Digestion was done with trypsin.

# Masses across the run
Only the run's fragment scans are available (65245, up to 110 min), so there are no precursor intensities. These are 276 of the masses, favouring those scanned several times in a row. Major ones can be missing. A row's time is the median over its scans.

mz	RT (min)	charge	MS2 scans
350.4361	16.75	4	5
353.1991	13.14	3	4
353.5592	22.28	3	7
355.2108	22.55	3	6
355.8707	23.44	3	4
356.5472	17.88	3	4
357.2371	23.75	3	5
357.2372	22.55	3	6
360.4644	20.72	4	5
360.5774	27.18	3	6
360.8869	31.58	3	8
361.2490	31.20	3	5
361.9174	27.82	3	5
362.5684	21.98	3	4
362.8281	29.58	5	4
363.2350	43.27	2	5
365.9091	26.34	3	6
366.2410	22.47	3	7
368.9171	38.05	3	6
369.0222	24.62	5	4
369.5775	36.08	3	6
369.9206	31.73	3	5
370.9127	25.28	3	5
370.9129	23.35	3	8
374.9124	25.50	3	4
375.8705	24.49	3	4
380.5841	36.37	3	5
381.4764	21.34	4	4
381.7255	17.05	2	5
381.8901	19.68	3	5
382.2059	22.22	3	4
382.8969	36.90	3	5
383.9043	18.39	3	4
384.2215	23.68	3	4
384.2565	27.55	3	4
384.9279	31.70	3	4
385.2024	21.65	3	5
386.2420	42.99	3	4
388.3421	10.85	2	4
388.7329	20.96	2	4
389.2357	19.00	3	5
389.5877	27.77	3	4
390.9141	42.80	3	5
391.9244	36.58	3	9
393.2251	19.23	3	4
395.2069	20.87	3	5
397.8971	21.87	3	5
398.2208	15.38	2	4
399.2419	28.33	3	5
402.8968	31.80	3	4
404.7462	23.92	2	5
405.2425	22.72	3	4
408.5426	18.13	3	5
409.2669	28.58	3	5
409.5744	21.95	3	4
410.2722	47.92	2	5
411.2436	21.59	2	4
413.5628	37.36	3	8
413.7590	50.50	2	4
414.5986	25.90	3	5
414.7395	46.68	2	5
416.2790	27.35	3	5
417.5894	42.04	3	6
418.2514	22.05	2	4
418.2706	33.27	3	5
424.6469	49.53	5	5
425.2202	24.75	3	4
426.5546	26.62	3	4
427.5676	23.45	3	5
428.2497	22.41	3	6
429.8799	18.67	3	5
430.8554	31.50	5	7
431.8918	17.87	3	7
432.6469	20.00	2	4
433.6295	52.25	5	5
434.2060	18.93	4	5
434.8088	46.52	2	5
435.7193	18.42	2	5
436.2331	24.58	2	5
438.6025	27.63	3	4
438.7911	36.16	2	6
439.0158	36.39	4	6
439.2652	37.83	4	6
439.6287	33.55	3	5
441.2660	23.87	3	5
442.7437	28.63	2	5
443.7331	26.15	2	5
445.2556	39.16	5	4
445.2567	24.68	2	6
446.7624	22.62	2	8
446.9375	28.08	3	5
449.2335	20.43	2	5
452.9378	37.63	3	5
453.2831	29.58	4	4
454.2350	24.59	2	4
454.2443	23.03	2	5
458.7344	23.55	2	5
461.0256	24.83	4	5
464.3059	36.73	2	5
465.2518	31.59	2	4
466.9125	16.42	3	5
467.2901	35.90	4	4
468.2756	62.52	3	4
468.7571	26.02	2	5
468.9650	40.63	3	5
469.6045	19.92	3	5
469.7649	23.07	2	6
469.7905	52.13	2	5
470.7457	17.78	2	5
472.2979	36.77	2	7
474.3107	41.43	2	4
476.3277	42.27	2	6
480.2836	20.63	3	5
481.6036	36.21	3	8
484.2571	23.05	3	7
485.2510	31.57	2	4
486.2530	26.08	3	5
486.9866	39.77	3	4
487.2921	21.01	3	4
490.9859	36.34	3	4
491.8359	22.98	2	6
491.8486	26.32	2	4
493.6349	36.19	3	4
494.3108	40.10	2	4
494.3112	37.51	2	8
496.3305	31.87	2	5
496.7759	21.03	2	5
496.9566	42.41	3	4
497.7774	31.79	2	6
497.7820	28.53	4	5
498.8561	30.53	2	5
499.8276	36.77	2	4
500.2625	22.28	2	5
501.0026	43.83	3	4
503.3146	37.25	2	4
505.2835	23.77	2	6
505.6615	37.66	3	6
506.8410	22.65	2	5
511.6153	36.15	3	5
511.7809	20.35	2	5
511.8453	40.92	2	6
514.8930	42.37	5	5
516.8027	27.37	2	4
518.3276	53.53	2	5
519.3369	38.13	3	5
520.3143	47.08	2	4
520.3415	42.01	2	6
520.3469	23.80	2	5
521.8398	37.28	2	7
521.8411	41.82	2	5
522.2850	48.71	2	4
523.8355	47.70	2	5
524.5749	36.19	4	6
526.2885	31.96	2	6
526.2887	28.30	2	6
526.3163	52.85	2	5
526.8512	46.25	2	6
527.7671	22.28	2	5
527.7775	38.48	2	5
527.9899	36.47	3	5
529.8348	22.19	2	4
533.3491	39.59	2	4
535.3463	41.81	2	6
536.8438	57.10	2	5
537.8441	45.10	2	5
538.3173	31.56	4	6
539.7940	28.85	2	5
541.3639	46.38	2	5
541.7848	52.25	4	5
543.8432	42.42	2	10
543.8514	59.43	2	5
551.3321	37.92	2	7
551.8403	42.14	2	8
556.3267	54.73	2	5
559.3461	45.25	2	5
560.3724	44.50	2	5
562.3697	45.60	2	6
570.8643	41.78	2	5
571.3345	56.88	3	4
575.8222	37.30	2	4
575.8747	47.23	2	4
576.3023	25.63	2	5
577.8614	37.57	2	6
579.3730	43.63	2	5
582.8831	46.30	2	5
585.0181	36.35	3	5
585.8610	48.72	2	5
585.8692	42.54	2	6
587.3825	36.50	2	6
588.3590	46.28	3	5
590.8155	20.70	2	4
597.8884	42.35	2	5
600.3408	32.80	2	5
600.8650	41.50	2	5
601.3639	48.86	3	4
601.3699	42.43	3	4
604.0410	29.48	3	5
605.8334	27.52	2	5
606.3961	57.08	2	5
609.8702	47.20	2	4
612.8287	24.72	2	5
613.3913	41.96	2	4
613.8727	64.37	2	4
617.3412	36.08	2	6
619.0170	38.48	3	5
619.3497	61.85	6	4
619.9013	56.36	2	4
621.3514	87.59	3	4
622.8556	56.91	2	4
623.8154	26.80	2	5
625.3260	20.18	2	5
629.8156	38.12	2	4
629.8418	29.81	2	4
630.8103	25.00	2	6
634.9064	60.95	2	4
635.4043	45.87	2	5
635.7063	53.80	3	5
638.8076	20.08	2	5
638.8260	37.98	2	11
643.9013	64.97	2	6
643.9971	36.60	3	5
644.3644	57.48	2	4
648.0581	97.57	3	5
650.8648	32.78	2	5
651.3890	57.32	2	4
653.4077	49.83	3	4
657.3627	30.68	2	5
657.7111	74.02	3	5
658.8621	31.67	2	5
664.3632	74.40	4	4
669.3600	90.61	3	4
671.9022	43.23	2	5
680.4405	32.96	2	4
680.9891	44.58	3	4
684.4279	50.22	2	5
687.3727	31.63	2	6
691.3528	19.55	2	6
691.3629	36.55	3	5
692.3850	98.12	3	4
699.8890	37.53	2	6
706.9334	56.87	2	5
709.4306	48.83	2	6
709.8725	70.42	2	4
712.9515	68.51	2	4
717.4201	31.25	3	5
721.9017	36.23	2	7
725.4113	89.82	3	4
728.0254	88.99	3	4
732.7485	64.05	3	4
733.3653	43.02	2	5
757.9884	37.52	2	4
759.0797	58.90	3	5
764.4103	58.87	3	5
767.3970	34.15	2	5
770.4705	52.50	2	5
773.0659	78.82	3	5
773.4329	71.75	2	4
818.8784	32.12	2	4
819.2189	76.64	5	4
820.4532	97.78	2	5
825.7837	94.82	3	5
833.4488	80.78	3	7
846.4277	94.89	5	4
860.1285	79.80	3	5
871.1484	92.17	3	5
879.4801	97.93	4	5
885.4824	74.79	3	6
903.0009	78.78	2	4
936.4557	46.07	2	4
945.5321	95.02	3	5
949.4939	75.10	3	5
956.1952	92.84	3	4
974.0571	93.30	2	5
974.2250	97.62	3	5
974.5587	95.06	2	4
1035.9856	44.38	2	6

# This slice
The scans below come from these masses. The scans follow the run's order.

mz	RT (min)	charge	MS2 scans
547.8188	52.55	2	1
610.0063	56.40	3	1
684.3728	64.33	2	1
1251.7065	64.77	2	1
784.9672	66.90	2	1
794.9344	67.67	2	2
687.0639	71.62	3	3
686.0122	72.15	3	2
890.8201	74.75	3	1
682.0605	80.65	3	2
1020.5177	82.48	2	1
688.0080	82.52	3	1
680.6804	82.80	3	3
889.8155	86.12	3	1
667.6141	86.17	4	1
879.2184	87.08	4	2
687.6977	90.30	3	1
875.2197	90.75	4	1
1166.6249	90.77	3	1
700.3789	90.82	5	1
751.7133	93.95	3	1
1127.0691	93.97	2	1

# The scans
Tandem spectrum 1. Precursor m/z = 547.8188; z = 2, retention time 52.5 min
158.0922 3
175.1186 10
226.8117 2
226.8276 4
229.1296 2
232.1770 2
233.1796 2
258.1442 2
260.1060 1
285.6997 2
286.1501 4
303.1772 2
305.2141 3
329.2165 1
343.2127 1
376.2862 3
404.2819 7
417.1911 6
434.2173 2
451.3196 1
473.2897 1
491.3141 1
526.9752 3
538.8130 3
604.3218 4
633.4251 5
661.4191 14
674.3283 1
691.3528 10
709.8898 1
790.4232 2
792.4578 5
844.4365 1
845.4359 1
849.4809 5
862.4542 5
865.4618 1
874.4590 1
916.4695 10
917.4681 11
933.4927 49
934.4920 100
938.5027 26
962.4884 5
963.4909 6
Candidate sequences:
1) [TMTpro]-VSGIMGAR (confidence 0.99)
Peaks accounted for: {"b4": 661.4191, "y7": 691.3528, "y1": 175.1186, "b1": 404.2819, "y4-NH3": 417.1911, "b5": 792.4578, "b6": 849.4809, "a4": 633.4251, "y3-NH3": 286.1501, "y6": 604.3218, "y1-NH3": 158.0922, "intact tag": 305.2141, "parent-H2O^2": 538.8130, "a1": 376.2862, "y4": 434.2173, "y2-NH3": 229.1296, "y3": 303.1772, "int SGI": 258.1442, "b2": 491.3141, "y7-NH3": 674.3283, "int MGA": 260.1060}

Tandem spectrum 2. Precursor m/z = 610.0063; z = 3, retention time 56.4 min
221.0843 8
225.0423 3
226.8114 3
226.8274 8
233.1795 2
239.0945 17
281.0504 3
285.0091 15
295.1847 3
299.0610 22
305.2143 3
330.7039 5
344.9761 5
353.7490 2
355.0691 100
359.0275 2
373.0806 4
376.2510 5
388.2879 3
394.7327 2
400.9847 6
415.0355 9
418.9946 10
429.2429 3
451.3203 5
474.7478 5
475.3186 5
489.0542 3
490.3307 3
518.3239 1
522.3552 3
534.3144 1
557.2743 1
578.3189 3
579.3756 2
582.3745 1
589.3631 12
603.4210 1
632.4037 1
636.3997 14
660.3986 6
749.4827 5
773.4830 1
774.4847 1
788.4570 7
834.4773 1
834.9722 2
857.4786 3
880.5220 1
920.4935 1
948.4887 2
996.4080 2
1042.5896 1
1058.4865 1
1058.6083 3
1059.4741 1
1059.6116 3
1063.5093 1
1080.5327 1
Candidate sequences:
1) [TMTpro]-AVNAQC[Carbamidomethyl]MIGK[TMTpro]Q (confidence 0.99)
Peaks accounted for: {"y3": 636.3997, "b3": 589.3631, "b5": 788.4570, "b4": 660.3986, "b2": 475.3186, "b1": 376.2510, "y4": 749.4827, "intact tag": 305.2143, "y2": 579.3756, "b6": 948.4887, "a6": 920.4935, "a4": 632.4037, "y5": 880.5220}

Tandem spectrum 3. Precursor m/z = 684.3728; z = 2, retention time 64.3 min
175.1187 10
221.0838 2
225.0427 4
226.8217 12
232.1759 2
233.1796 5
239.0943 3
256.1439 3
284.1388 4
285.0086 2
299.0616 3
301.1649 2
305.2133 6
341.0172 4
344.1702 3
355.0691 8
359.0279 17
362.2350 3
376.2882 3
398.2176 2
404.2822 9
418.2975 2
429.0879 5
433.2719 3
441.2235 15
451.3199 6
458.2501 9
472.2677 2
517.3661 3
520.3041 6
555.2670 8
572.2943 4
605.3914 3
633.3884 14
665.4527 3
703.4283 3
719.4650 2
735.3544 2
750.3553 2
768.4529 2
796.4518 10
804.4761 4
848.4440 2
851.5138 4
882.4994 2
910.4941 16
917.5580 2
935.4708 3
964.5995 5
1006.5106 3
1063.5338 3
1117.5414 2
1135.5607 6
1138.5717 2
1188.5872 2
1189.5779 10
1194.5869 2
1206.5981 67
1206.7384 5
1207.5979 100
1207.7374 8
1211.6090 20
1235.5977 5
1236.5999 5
Candidate sequences:
1) [TMTpro]-GASIYNPWR (confidence 0.99)
Peaks accounted for: {"b6": 910.4941, "y3-NH3": 441.2235, "b4": 633.3884, "y1": 175.1187, "b5": 796.4518, "y3": 458.2501, "y4-NH3": 555.2670, "b3": 520.3041, "intact tag": 305.2133, "y4": 572.2943, "y7": 935.4708, "a4": 605.3914, "b2": 433.2719, "b1": 362.2350, "y8": 1006.5106, "y2-NH3": 344.1702, "y6": 848.4440, "y5": 735.3544, "a6": 882.4994, "a5": 768.4529}
Likely also present: [TMTpro]-VLGETIK[TMTpro] (2+, m/z 684.44): y1 451.3199, b2 517.3661, y3 665.4527, b4 703.4283, b5 804.4761, y5 851.5138, b6 917.5580, y6 964.5995

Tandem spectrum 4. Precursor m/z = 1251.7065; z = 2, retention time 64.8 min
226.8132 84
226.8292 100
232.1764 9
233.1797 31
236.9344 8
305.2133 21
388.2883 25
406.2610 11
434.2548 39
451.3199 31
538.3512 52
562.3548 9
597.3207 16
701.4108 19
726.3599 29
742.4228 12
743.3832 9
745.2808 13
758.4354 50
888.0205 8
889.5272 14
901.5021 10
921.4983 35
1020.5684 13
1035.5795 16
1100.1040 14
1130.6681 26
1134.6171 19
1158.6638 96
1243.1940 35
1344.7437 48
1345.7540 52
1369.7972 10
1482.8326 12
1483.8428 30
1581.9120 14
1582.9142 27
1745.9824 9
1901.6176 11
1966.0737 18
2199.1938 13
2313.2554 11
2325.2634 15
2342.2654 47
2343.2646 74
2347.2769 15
Candidate sequences:
1) [TMTpro]-EYEK[TMTpro]PLNVYGYSK[TMTpro] (confidence 0.99)
Peaks accounted for: {"b4": 1158.6638, "y2": 538.3512, "y9+i": 1345.7540, "y4": 758.4354, "y9": 1344.7437, "b1": 434.2548, "parent-NH3^2": 1243.1940, "y5": 921.4983, "y1": 451.3199, "b3": 726.3599, "a4": 1130.6681, "intact tag": 305.2133, "y7": 1134.6171, "y3": 701.4108, "b2": 597.3207, "b8": 1581.9120, "y6": 1020.5684, "b7": 1482.8326, "a1": 406.2610, "b10^2": 901.5021, "int EK[TMTpro]": 562.3548}

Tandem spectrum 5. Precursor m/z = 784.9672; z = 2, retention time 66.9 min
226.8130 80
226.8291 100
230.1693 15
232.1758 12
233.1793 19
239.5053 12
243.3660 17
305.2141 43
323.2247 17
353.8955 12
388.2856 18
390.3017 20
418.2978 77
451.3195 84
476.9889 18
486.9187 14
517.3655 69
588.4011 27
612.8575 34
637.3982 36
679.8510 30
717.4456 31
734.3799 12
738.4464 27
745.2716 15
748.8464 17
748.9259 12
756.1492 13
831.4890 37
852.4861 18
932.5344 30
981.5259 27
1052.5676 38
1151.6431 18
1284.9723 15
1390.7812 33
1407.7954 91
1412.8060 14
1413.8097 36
Candidate sequences:
1) [TMTpro]-LVAENTWK[TMTpro] (confidence 0.99)
Peaks accounted for: {"y1": 451.3195, "b1": 418.2978, "b2": 517.3655, "intact tag": 305.2141, "y6": 1052.5676, "b5": 831.4890, "y2": 637.3982, "b4": 717.4456, "b6": 932.5344, "y3": 738.4464, "b3": 588.4011, "y5": 981.5259, "a1": 390.3017, "y7": 1151.6431, "y4": 852.4861}

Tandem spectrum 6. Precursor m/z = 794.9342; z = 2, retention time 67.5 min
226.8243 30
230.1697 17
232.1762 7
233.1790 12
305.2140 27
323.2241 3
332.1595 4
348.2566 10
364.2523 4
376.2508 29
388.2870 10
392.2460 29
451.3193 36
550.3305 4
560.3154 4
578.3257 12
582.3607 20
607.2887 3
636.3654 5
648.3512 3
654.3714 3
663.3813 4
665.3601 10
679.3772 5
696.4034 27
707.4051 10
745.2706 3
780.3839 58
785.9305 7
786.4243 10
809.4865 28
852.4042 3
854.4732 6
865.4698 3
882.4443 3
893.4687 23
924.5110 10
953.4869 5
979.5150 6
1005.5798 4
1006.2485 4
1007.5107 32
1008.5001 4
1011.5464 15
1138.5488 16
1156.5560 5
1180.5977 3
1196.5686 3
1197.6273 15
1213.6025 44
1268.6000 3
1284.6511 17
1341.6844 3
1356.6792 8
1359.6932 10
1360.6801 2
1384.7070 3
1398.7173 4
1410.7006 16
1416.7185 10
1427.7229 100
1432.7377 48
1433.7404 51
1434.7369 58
Candidate sequences:
1) [TMTpro]-SWSDLNMK[TMTpro] (confidence 0.99)
Peaks accounted for: {"b4": 780.3839, "y1": 451.3193, "b6": 1007.5107, "b1": 392.2460, "y4": 809.4865, "intact tag": 305.2140, "y3": 696.4034, "b5": 893.4687, "y2": 582.3607, "b7": 1138.5488, "y7": 1197.6273, "y6": 1011.5464, "b2": 578.3257, "y5": 924.5110, "b3": 665.3601, "parent-NH3^2": 786.4243, "parent-H2O^2": 785.9305, "a6": 979.5150, "y3-NH3": 679.3772, "a2": 550.3305, "b2-H2O": 560.3154, "a1": 364.2523, "a5": 865.4698, "y7-NH3": 1180.5977}

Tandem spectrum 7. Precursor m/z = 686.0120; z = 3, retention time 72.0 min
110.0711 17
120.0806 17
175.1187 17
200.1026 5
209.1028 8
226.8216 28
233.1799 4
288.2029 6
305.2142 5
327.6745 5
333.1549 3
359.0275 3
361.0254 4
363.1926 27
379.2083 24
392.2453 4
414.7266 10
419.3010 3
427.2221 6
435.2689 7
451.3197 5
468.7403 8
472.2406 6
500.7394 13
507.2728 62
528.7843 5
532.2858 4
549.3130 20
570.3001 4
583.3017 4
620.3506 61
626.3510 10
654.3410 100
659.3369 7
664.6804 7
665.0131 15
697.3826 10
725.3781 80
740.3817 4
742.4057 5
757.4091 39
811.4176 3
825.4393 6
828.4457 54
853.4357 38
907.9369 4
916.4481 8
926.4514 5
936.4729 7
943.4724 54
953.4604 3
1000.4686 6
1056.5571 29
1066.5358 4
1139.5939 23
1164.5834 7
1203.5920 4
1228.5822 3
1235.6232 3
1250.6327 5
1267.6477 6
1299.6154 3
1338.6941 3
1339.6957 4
Candidate sequences:
1) [TMTpro]-SDFAQM[Oxidation]LDAHANFLR (confidence 0.99)
Peaks accounted for: {"b3": 654.3410, "b4": 725.3781, "b2": 507.2728, "y5": 620.3506, "y8": 943.4724, "y7": 828.4457, "y6": 757.4091, "b5": 853.4357, "y9": 1056.5571, "y6^2": 379.2083, "y10-CH4SO": 1139.5939, "y4": 549.3130, "Imm-H": 110.0711, "Imm-F": 120.0806, "y1": 175.1187, "parent-CH4SO^3+i": 665.0131, "y7^2": 414.7266, "a4": 697.3826, "a3": 626.3510, "int AH": 209.1028, "parent-CH4SO^3": 664.6804, "b8-CH4SO": 1164.5834, "b6-CH4SO": 936.4729, "y3": 435.2689, "a5": 825.4393, "y11-CH4SO": 1267.6477, "b6": 1000.4686, "y8^2": 472.2406, "y2": 288.2029, "y8-NH3": 926.4514, "int AQ": 200.1026, "intact tag": 305.2142, "y9^2": 528.7843, "b1": 392.2453, "y4-NH3": 532.2858, "y12-CH4SO+i": 1339.6957, "y6-NH3": 740.3817, "y10": 1203.5920, "b9": 1299.6154, "b8": 1228.5822, "y12-CH4SO": 1338.6941, "b9-CH4SO": 1235.6232, "int ANF": 333.1549, "y7-NH3": 811.4176}

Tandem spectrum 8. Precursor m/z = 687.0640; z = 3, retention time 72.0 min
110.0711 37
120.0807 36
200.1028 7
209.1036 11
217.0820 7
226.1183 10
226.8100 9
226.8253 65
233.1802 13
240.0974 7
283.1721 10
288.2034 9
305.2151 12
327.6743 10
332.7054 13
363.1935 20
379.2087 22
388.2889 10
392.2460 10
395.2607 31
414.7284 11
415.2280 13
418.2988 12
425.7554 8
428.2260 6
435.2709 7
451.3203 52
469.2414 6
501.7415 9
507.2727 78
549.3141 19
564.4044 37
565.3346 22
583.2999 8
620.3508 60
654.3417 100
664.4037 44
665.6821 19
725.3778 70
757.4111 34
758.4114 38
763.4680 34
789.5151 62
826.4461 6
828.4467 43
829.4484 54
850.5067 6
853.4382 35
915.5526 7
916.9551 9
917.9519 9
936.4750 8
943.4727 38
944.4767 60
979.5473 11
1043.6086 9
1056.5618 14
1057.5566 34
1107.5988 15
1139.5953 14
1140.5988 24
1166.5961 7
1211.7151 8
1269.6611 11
Candidate sequences:
1) [TMTpro]-LM[Oxidation]VVSEQYPQLK[TMTpro] (confidence 0.99)
Peaks accounted for: {"y4": 789.5151, "y1": 451.3203, "b3": 664.4037, "y2": 564.4044, "b4": 763.4680, "y4^2": 395.2607, "b2": 565.3346, "b7": 1107.5988, "b1": 418.2988, "intact tag": 305.2151, "b6": 979.5473, "b7-CH4SO": 1043.6086, "b6-CH4SO": 915.5526, "b5": 850.5067}
Likely also present: [TMTpro]-SDFAQM[Oxidation]LDAHANFLR (3+, m/z 686.01): y2 288.2034, y3 435.2709, b2 507.2727, y4 549.3141, y5 620.3508, b3 654.3417, b4 725.3778, y6 757.4111, y7 828.4467, b5 853.4382, y8 943.4727, y9 1056.5618

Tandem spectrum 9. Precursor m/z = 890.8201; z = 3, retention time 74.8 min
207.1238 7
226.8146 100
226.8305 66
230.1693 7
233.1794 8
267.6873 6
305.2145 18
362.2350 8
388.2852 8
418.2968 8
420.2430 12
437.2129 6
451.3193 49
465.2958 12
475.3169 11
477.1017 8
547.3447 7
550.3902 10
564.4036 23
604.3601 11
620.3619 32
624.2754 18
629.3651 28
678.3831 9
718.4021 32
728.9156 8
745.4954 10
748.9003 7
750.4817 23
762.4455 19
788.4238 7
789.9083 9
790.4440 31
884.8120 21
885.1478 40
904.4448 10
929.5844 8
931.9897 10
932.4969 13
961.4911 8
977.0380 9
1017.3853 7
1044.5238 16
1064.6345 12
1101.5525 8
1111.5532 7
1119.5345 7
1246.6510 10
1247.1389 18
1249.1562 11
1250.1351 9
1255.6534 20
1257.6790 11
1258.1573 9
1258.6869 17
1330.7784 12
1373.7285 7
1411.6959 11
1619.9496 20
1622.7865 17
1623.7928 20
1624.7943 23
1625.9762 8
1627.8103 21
Candidate sequences: unassigned

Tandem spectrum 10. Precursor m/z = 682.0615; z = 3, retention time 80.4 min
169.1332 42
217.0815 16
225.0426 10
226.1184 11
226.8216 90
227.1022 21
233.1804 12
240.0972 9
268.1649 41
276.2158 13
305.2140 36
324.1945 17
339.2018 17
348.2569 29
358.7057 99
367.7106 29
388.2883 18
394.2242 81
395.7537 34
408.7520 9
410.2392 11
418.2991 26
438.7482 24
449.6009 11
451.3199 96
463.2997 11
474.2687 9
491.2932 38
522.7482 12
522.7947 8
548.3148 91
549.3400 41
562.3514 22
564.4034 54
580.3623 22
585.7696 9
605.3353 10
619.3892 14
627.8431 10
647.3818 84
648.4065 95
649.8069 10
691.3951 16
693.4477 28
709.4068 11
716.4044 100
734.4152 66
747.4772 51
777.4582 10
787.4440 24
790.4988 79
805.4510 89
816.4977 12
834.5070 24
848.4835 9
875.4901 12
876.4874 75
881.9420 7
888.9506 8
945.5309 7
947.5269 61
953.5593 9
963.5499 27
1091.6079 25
Relative to scan 8, the neutral mass is about 15.01 Da lighter. Recurring here: that scan's b1, y1 and y2.
Candidate sequences:
1) [TMTpro]-LMVVSEQYPQ[Deamidated]LK[TMTpro] (confidence 0.99)
Peaks accounted for: {"y1": 451.3199, "b3": 648.4065, "y4": 790.4988, "y2": 564.4034, "b4": 747.4772, "b2": 549.3400, "intact tag": 305.2140, "y4^2": 395.7537, "y3": 693.4477, "b6": 963.5499, "b1": 418.2991, "b7": 1091.6079, "b5": 834.5070, "b5-H2O": 816.4977, "y5": 953.5593, "b6-H2O": 945.5309}

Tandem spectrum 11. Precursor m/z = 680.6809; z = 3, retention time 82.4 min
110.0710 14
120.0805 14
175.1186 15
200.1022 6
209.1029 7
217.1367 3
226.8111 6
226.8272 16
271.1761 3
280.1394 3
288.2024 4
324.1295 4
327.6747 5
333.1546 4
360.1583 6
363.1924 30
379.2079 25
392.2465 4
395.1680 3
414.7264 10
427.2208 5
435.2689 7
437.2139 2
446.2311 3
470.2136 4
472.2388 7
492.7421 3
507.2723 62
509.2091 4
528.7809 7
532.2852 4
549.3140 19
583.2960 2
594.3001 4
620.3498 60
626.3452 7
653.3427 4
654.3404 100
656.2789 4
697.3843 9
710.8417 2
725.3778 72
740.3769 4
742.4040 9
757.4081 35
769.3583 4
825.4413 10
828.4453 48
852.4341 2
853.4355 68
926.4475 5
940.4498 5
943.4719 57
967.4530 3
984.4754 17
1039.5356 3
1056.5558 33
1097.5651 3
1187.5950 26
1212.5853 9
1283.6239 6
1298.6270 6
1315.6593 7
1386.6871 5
Against scan 7, the neutral mass is about 15.99 Da lighter. Recurring here: that scan's y6, y6^2, y7, y7^2, y8, y8^2, y9 and y9^2. Shifted by that mass: that scan's b6 to 984.4754, b8 to 1212.5853, b9 to 1283.6239, y10 to 1187.5950.
Candidate sequences:
1) [TMTpro]-SDFAQMLDAHANFLR (confidence 0.99)
Peaks accounted for: {"b3": 654.3404, "b4": 725.3778, "b5": 853.4355, "b2": 507.2723, "y5": 620.3498, "y8": 943.4719, "y7": 828.4453, "y6": 757.4081, "y9": 1056.5558, "y10": 1187.5950, "y6^2": 379.2079, "y4": 549.3140, "b6": 984.4754, "y1": 175.1186, "Imm-F": 120.0805, "Imm-H": 110.0710, "a5": 825.4413, "y7^2": 414.7264, "a4": 697.3843, "b8": 1212.5853, "y8^2": 472.2388, "int AH": 209.1029, "y11": 1315.6593, "y3": 435.2689, "y9^2": 528.7809, "a3": 626.3452, "y11-NH3": 1298.6270, "int MLD": 360.1583, "b9": 1283.6239, "int AQ": 200.1022, "y12": 1386.6871, "y8-NH3": 926.4475, "y4-NH3": 532.2852, "int DAH": 324.1295, "int ANF": 333.1546, "b1": 392.2465, "y6-NH3": 740.3769, "y10^2": 594.3001, "int HANF": 470.2136, "y2": 288.2024, "y9-NH3": 1039.5356, "int DAHA": 395.1680, "int AHA": 280.1394, "b7": 1097.5651, "y2-NH3": 271.1761, "b6-NH3": 967.4530, "b10^2": 710.8417, "int LDAH": 437.2139}

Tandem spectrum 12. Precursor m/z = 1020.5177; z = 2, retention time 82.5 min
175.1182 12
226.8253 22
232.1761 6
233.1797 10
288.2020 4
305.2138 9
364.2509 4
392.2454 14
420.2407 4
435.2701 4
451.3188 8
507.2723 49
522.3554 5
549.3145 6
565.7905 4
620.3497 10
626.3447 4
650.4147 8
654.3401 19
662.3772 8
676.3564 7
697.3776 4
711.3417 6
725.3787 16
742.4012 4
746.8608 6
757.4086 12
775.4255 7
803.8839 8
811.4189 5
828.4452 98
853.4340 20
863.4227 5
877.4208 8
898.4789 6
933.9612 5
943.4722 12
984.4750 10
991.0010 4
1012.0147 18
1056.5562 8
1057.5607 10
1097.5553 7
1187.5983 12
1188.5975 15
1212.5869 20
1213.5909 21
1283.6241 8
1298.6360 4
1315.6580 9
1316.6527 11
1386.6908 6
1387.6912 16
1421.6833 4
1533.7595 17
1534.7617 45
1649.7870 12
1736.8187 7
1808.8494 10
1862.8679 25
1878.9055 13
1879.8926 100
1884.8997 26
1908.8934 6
Same neutral mass as scan 11, at another charge and at about the same time. Recurring here: scan 11's y5, y6, y7, y8, y9, y10, y11 and y12.
Candidate sequences:
1) [TMTpro]-SDFAQMLDAHANFLR (confidence 0.99)
Peaks accounted for: {"y7": 828.4452, "b2": 507.2723, "b8+i": 1213.5909, "b5": 853.4340, "b8": 1212.5869, "b3": 654.3401, "y13": 1533.7595, "b4": 725.3787, "y10+i": 1188.5975, "b1": 392.2454, "y1": 175.1182, "y8": 943.4722, "y6": 757.4086, "y10": 1187.5983, "y11+i": 1316.6527, "y5": 620.3497, "b6": 984.4750, "intact tag": 305.2138, "y11": 1315.6580, "y9": 1056.5562, "b9": 1283.6241, "b7": 1097.5553, "y4": 549.3145, "y12": 1386.6908, "y7-NH3": 811.4189, "a1": 364.2509, "a3": 626.3447, "y3": 435.2701, "y11-NH3": 1298.6360, "y2": 288.2020, "a4": 697.3776}

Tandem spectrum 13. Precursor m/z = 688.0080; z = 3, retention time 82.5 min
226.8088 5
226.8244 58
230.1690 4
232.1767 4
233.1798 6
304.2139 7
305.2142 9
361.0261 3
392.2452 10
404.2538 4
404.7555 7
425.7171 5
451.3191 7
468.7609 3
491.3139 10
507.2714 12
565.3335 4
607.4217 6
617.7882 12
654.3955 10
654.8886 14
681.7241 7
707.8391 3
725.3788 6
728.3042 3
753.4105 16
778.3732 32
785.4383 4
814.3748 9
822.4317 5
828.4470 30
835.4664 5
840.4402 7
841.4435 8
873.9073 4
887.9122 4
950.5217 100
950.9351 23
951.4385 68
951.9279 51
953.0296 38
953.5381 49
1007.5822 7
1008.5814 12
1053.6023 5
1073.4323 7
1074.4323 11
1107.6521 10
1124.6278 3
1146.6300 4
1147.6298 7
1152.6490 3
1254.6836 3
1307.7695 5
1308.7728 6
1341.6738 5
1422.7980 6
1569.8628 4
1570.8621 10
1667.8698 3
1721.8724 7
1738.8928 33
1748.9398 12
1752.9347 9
Candidate sequences:
1) [TMTpro]-SDFAQMLDAHANFLR + a sodium ion in place of a proton (+21.982 Da) (site open) (confidence 0.40)
Peaks accounted for: {"y13^2": 778.3732, "y7": 828.4470, "b2": 507.2714, "b1": 392.2452, "intact tag": 305.2142, "b12^2": 814.3748, "b4": 725.3788, "b13^2": 887.9122}

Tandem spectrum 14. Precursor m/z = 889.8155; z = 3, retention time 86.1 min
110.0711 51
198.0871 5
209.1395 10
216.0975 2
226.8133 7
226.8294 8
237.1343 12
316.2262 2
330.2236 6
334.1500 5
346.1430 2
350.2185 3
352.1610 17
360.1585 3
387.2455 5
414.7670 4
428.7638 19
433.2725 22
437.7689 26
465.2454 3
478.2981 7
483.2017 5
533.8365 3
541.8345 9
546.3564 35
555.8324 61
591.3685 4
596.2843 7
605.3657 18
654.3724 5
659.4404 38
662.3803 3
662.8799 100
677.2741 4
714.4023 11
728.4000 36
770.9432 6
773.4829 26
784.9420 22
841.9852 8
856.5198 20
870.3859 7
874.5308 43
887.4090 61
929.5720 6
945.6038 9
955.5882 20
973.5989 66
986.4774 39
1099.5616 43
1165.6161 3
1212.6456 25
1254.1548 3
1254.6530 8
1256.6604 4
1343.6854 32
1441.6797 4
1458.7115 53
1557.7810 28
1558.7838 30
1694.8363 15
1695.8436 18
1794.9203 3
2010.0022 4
Candidate sequences:
1) [TMTpro]-QLINTVHVDMLIVPLRDEEE (confidence 0.99)
Peaks accounted for: {"b9^2": 662.8799, "b6": 973.5989, "y7": 887.4090, "b7^2": 555.8324, "y12": 1458.7115, "Imm-H": 110.0711, "y9": 1099.5616, "b5": 874.5308, "y8": 986.4774, "b3": 659.4404, "b10^2": 728.4000, "b2": 546.3564, "y11": 1343.6854, "y13+i": 1558.7838, "y13": 1557.7810, "b4": 773.4829, "y10": 1212.6456, "b1": 433.2725, "b11^2": 784.9420, "b5-H2O": 856.5198, "b6-H2O": 955.5882, "b8^2": 605.3657, "y14+i": 1695.8436, "int HVD": 352.1610, "y14": 1694.8363, "int VH": 237.1343, "int VH-CO": 209.1395, "a6": 945.6038, "y7-NH3": 870.3859, "int HVDM": 483.2017, "int NT-H2O": 198.0871, "b9-NH3^2": 654.3724, "y5": 677.2741, "y12-NH3": 1441.6797, "int DML": 360.1585, "int NT": 216.0975, "int VDM": 346.1430}

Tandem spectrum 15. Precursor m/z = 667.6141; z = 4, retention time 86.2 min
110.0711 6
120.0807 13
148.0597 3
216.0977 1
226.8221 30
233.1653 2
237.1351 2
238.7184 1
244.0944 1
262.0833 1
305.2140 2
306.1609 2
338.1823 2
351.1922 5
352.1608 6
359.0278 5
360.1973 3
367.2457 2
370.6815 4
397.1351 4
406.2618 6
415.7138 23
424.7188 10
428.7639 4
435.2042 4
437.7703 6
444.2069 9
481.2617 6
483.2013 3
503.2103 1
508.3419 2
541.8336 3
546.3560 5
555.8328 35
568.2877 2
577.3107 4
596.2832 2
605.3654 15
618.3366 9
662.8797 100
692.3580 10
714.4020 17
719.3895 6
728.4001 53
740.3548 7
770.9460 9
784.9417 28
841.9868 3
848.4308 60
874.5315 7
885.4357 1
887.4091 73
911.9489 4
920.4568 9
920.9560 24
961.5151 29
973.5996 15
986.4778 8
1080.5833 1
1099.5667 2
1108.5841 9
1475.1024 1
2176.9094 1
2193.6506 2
The same neutral mass as scan 14, in a different charge state and at about the same time. The peaks in common include scan 14's b7^2, b8^2, b9^2, b10^2, b11^2, y7, y8 and y9.
Candidate sequences:
1) [TMTpro]-QLINTVHVDMLIVPLRDEEE (confidence 0.99)
Peaks accounted for: {"b9^2": 662.8797, "y7": 887.4091, "b10^2": 728.4001, "b7^2": 555.8328, "b11^2": 784.9417, "b8^2": 605.3654, "b6": 973.5996, "y7^2": 444.2069, "y8": 986.4778, "int PLRDEE": 740.3548, "b5": 874.5315, "Imm-H": 110.0711, "b10-H2O^2": 719.3895, "int HVD": 352.1608, "b2": 546.3560, "y7-H2O^2": 435.2042, "int HVDM": 483.2013, "y1": 148.0597, "int PLR": 367.2457, "y9": 1099.5667, "intact tag": 305.2140, "int TVH": 338.1823, "int VH": 237.1351, "int NT": 216.0977}

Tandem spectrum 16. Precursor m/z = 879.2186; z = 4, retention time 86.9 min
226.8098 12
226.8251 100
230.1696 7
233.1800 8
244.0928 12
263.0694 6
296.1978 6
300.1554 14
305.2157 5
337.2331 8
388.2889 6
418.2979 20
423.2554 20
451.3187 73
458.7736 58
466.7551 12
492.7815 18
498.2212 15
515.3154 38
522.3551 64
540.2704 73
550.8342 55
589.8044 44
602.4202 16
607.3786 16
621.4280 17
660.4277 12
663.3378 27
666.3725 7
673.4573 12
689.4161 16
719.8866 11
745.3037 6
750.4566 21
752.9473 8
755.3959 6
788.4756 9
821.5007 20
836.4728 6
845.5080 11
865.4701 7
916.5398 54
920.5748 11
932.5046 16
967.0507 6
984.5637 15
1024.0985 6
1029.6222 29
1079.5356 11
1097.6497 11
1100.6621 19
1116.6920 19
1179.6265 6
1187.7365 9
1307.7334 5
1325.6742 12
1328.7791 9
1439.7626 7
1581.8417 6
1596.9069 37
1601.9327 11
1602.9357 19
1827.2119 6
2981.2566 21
Candidate sequences:
1) [TMTpro]-AALEGADM[Oxidation]VFIAAGMGGGTGTGAAPVVAEVAK[TMTpro] (confidence 0.90)
Peaks accounted for: {"y1": 451.3187, "y2": 522.3551, "y4": 750.4566, "y5": 821.5007, "y8": 1116.6920, "y3": 621.4280, "b7": 932.5046, "b4": 689.4161, "int LEG": 300.1554, "b10": 1325.6742, "int GAD": 244.0928, "b8": 1079.5356, "y6": 920.5748, "y9": 1187.7365, "y16-NH3^2": 836.4728, "int PVV": 296.1978, "intact tag": 305.2157}

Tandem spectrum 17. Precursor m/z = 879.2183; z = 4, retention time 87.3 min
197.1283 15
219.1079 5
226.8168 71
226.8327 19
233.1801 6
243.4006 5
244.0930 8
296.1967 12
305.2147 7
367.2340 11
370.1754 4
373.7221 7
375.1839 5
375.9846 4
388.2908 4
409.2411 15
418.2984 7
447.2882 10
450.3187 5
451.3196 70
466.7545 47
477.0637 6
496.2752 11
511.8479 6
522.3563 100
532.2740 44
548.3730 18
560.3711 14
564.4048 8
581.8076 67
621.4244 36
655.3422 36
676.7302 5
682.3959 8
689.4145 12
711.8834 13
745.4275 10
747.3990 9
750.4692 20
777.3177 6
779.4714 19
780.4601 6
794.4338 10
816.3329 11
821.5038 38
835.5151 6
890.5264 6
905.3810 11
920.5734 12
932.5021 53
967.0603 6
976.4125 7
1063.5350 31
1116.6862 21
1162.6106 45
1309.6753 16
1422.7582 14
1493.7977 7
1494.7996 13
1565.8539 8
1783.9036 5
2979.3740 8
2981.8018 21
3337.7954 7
Same precursor as scan 16 and at about the same time. A modification may sit on another residue here, which would move the fragments between the two sites. Recurring here: that scan's b7, y1, y2, y3, y4, y5, y6 and y8.
Candidate sequences:
1) [TMTpro]-AALEGADMVFIAAGM[Oxidation]GGGTGTGAAPVVAEVAK[TMTpro] (confidence 0.99)
Peaks accounted for: {"y2": 522.3563, "y1": 451.3196, "b7": 932.5021, "b9": 1162.6106, "y5": 821.5038, "y3": 621.4244, "b8": 1063.5350, "y8": 1116.6862, "y4": 750.4692, "b10": 1309.6753, "int PV": 197.1283, "b3": 560.3711, "b11": 1422.7582, "b4": 689.4145, "y6": 920.5734, "int PVV": 296.1967, "int PVVAE": 496.2752, "int APVV": 367.2340, "b2": 447.2882, "int GAD": 244.0930, "intact tag": 305.2147, "b12": 1493.7977}

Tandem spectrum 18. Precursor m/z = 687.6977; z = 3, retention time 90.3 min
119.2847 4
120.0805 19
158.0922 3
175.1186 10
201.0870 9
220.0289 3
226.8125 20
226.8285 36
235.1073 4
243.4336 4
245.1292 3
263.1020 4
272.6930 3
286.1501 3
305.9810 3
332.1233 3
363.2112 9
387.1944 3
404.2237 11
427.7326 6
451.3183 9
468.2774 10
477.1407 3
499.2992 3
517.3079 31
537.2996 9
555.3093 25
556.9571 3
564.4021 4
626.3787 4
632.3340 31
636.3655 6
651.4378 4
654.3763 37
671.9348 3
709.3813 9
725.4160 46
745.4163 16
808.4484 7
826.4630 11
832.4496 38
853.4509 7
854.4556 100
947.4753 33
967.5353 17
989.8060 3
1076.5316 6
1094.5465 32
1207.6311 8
Candidate sequences:
1) [TMTpro]-YSVAEIFDSIDLTQR (confidence 0.99)
Peaks accounted for: {"b5": 854.4556, "b4": 725.4160, "y7": 832.4496, "b3": 654.3763, "y8": 947.4753, "y9": 1094.5465, "y5": 632.3340, "y4": 517.3079, "b2": 555.3093, "Imm-F": 120.0805, "b6": 967.5353, "y6": 745.4163, "y3": 404.2237, "a5": 826.4630, "y1": 175.1186, "b1": 468.2774, "int AE": 201.0870, "b2-H2O": 537.2996, "y10": 1207.6311, "y9-H2O": 1076.5316, "b3-H2O": 636.3655, "int FD-CO": 235.1073, "int FD": 263.1020, "a3": 626.3787, "y2-NH3": 286.1501, "y1-NH3": 158.0922, "y4-H2O": 499.2992, "y3-NH3": 387.1944}

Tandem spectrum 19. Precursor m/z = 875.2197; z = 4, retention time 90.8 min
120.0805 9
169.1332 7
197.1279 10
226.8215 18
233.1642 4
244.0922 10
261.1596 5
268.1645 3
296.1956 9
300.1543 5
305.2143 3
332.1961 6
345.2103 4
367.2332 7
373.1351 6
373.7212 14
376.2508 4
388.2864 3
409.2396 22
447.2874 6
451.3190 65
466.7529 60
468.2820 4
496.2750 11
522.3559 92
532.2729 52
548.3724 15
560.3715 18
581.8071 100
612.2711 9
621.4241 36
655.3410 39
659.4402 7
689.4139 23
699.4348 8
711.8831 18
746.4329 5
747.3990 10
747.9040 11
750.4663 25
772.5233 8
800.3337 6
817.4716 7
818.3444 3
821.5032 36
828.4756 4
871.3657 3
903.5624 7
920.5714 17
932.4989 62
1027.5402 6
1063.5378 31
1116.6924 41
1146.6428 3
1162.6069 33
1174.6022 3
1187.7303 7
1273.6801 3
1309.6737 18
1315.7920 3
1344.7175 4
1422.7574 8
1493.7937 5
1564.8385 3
Compared with scan 17, this peptide measures about 15.99 Da lighter. The peaks in common include scan 17's b12, y1, y2, y3, y4, y5, y6 and y8.
Candidate sequences:
1) [TMTpro]-AALEGADMVFIAAGMGGGTGTGAAPVVAEVAK[TMTpro] (confidence 0.99)
Peaks accounted for: {"y2": 522.3559, "y1": 451.3190, "b7": 932.4989, "y8": 1116.6924, "y5": 821.5032, "y3": 621.4241, "b9": 1162.6069, "b8": 1063.5378, "y4": 750.4663, "b4": 689.4139, "b10": 1309.6737, "b3": 560.3715, "y6": 920.5714, "int PVVAE": 496.2750, "int PV": 197.1279, "int GAD": 244.0922, "int PVV": 296.1956, "Imm-F": 120.0805, "b11": 1422.7574, "y9": 1187.7303, "int APVV": 367.2332, "int PV-CO": 169.1332, "b6": 817.4716, "int EGAD": 373.1351, "b2": 447.2874, "int FIA": 332.1961, "b5": 746.4329, "int FI": 261.1596, "int LEG": 300.1543, "b12": 1493.7937, "int FI-CO": 233.1642, "b1": 376.2508, "intact tag": 305.2143, "b13": 1564.8385, "y11": 1315.7920, "int APV": 268.1645}

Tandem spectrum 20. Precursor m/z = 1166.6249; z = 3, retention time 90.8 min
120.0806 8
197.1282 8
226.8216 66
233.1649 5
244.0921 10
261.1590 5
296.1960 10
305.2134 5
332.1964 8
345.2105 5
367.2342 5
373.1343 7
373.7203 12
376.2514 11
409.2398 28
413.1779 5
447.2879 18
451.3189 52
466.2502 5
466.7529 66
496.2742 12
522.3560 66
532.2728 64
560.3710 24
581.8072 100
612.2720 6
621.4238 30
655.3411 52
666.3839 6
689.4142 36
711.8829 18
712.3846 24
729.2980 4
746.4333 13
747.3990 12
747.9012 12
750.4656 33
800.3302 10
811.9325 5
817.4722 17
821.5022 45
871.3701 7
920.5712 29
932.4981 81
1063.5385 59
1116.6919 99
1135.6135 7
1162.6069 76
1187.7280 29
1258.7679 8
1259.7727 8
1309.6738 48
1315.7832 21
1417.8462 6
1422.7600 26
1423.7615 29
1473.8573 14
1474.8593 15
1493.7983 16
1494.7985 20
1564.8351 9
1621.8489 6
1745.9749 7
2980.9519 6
Same neutral mass as scan 19, in a different charge state and at about the same time. Shared peaks include scan 19's y2, y3, y4, y5, y6, y8, y9 and y11.
Candidate sequences:
1) [TMTpro]-AALEGADMVFIAAGMGGGTGTGAAPVVAEVAK[TMTpro] (confidence 0.99)
Peaks accounted for: {"y8": 1116.6919, "b7": 932.4981, "b9": 1162.6069, "y2": 522.3560, "b8": 1063.5385, "y1": 451.3189, "b10": 1309.6738, "y5": 821.5022, "b4": 689.4142, "y4": 750.4656, "y3": 621.4238, "y9": 1187.7280, "y6": 920.5712, "b11+i": 1423.7615, "b11": 1422.7600, "b3": 560.3710, "y11": 1315.7832, "b12+i": 1494.7985, "b2": 447.2879, "b6": 817.4722, "b12": 1493.7983, "y13+i": 1474.8593, "y13": 1473.8573, "b5": 746.4333, "int PVVAE": 496.2742, "b1": 376.2514, "int GAD": 244.0921, "int PVV": 296.1960, "b13": 1564.8351, "y10+i": 1259.7727, "y10": 1258.7679, "int PV": 197.1282, "Imm-F": 120.0806, "int FIA": 332.1964, "y17": 1745.9749, "int EGAD": 373.1343, "b14": 1621.8489, "int APVV": 367.2342, "int FI": 261.1590, "int FI-CO": 233.1649, "intact tag": 305.2134}

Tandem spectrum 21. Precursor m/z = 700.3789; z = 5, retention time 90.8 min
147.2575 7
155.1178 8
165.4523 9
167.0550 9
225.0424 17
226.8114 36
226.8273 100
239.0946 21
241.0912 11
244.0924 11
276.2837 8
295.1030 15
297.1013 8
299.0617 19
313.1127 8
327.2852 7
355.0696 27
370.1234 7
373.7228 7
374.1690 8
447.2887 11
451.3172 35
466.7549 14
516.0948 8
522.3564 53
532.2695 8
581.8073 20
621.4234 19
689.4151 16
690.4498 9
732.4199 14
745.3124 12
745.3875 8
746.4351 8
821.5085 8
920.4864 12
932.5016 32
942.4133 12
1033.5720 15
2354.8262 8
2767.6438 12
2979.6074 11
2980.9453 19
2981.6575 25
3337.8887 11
Same neutral mass as scan 20, at another charge and at about the same time. Recurring here: that scan's b2, b4, b5, b7, y1, y2, y3 and y5.
Candidate sequences:
1) [TMTpro]-AALEGADMVFIAAGMGGGTGTGAAPVVAEVAK[TMTpro] (confidence 0.90)
Peaks accounted for: {"y2": 522.3564, "y1": 451.3172, "b7": 932.5016, "y3": 621.4234, "b4": 689.4151, "int GAD": 244.0924, "b2": 447.2887, "y5": 821.5085, "b5": 746.4351}

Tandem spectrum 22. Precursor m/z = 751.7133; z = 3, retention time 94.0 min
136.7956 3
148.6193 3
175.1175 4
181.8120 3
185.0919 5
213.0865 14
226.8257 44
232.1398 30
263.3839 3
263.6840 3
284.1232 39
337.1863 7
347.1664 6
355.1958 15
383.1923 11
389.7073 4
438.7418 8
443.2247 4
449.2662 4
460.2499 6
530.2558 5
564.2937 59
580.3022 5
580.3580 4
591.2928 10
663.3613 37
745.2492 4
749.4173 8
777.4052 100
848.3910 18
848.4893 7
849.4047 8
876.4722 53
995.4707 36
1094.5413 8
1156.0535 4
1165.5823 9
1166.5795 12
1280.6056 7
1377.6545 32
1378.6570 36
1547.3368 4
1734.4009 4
Candidate sequences:
1) [TMTpro]-GSDVNVPDAVFAWMLDGR (confidence 0.99)
Peaks accounted for: {"b5": 777.4052, "b3": 564.2937, "b6": 876.4722, "int PDA": 284.1232, "b4": 663.3613, "y8": 995.4707, "y12+i": 1378.6570, "y12": 1377.6545, "y2": 232.1398, "int PD": 213.0865, "y10+i": 1166.5795, "int VPDA": 383.1923, "y5": 591.2928, "y10": 1165.5823, "y9": 1094.5413, "y11": 1280.6056, "y4": 460.2499, "y3": 347.1664, "int PD-CO": 185.0919, "int PDAVF": 530.2558, "b2": 449.2662, "y1": 175.1175, "y4-NH3": 443.2247}

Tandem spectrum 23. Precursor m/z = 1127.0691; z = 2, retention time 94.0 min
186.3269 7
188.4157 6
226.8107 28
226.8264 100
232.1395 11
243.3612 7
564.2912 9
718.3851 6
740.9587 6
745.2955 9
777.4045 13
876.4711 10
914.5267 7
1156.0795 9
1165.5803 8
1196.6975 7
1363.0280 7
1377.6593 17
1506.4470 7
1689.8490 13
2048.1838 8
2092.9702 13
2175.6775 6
Same neutral mass as scan 22, at another charge and at about the same time. Recurring here: scan 22's b3, b5, b6, y2, y10 and y12.
Candidate sequences:
1) [TMTpro]-GSDVNVPDAVFAWMLDGR (confidence 0.90)
Peaks accounted for: {"y12": 1377.6593, "b5": 777.4045, "y15": 1689.8490, "y2": 232.1395, "b6": 876.4711, "b3": 564.2912, "y10": 1165.5803}

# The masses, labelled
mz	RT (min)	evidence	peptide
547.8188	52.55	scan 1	[TMTpro]-VSGIMGAR
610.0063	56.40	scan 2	[TMTpro]-AVNAQC[Carbamidomethyl]MIGK[TMTpro]Q
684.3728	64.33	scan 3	[TMTpro]-GASIYNPWR
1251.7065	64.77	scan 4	[TMTpro]-EYEK[TMTpro]PLNVYGYSK[TMTpro]
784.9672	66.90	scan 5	[TMTpro]-LVAENTWK[TMTpro]
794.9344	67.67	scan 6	[TMTpro]-SWSDLNMK[TMTpro]
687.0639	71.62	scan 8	[TMTpro]-LM[Oxidation]VVSEQYPQLK[TMTpro]
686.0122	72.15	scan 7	[TMTpro]-SDFAQM[Oxidation]LDAHANFLR
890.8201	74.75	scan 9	not assigned
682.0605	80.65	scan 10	[TMTpro]-LMVVSEQYPQ[Deamidated]LK[TMTpro]
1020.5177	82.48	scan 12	[TMTpro]-SDFAQMLDAHANFLR
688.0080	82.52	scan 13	[TMTpro]-SDFAQMLDAHANFLR, carrying a sodium ion in place of a proton (+21.982 Da) at an undetermined site (only a guess)
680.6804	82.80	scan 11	[TMTpro]-SDFAQMLDAHANFLR
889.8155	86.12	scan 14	[TMTpro]-QLINTVHVDMLIVPLRDEEE
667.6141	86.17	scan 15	[TMTpro]-QLINTVHVDMLIVPLRDEEE
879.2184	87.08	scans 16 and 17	[TMTpro]-AALEGADMVFIAAGM[Oxidation]GGGTGTGAAPVVAEVAK[TMTpro]
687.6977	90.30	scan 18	[TMTpro]-YSVAEIFDSIDLTQR
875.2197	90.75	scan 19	[TMTpro]-AALEGADMVFIAAGMGGGTGTGAAPVVAEVAK[TMTpro]
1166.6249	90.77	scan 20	[TMTpro]-AALEGADMVFIAAGMGGGTGTGAAPVVAEVAK[TMTpro]
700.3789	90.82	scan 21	[TMTpro]-AALEGADMVFIAAGMGGGTGTGAAPVVAEVAK[TMTpro]
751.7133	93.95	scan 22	[TMTpro]-GSDVNVPDAVFAWMLDGR
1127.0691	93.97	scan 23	[TMTpro]-GSDVNVPDAVFAWMLDGR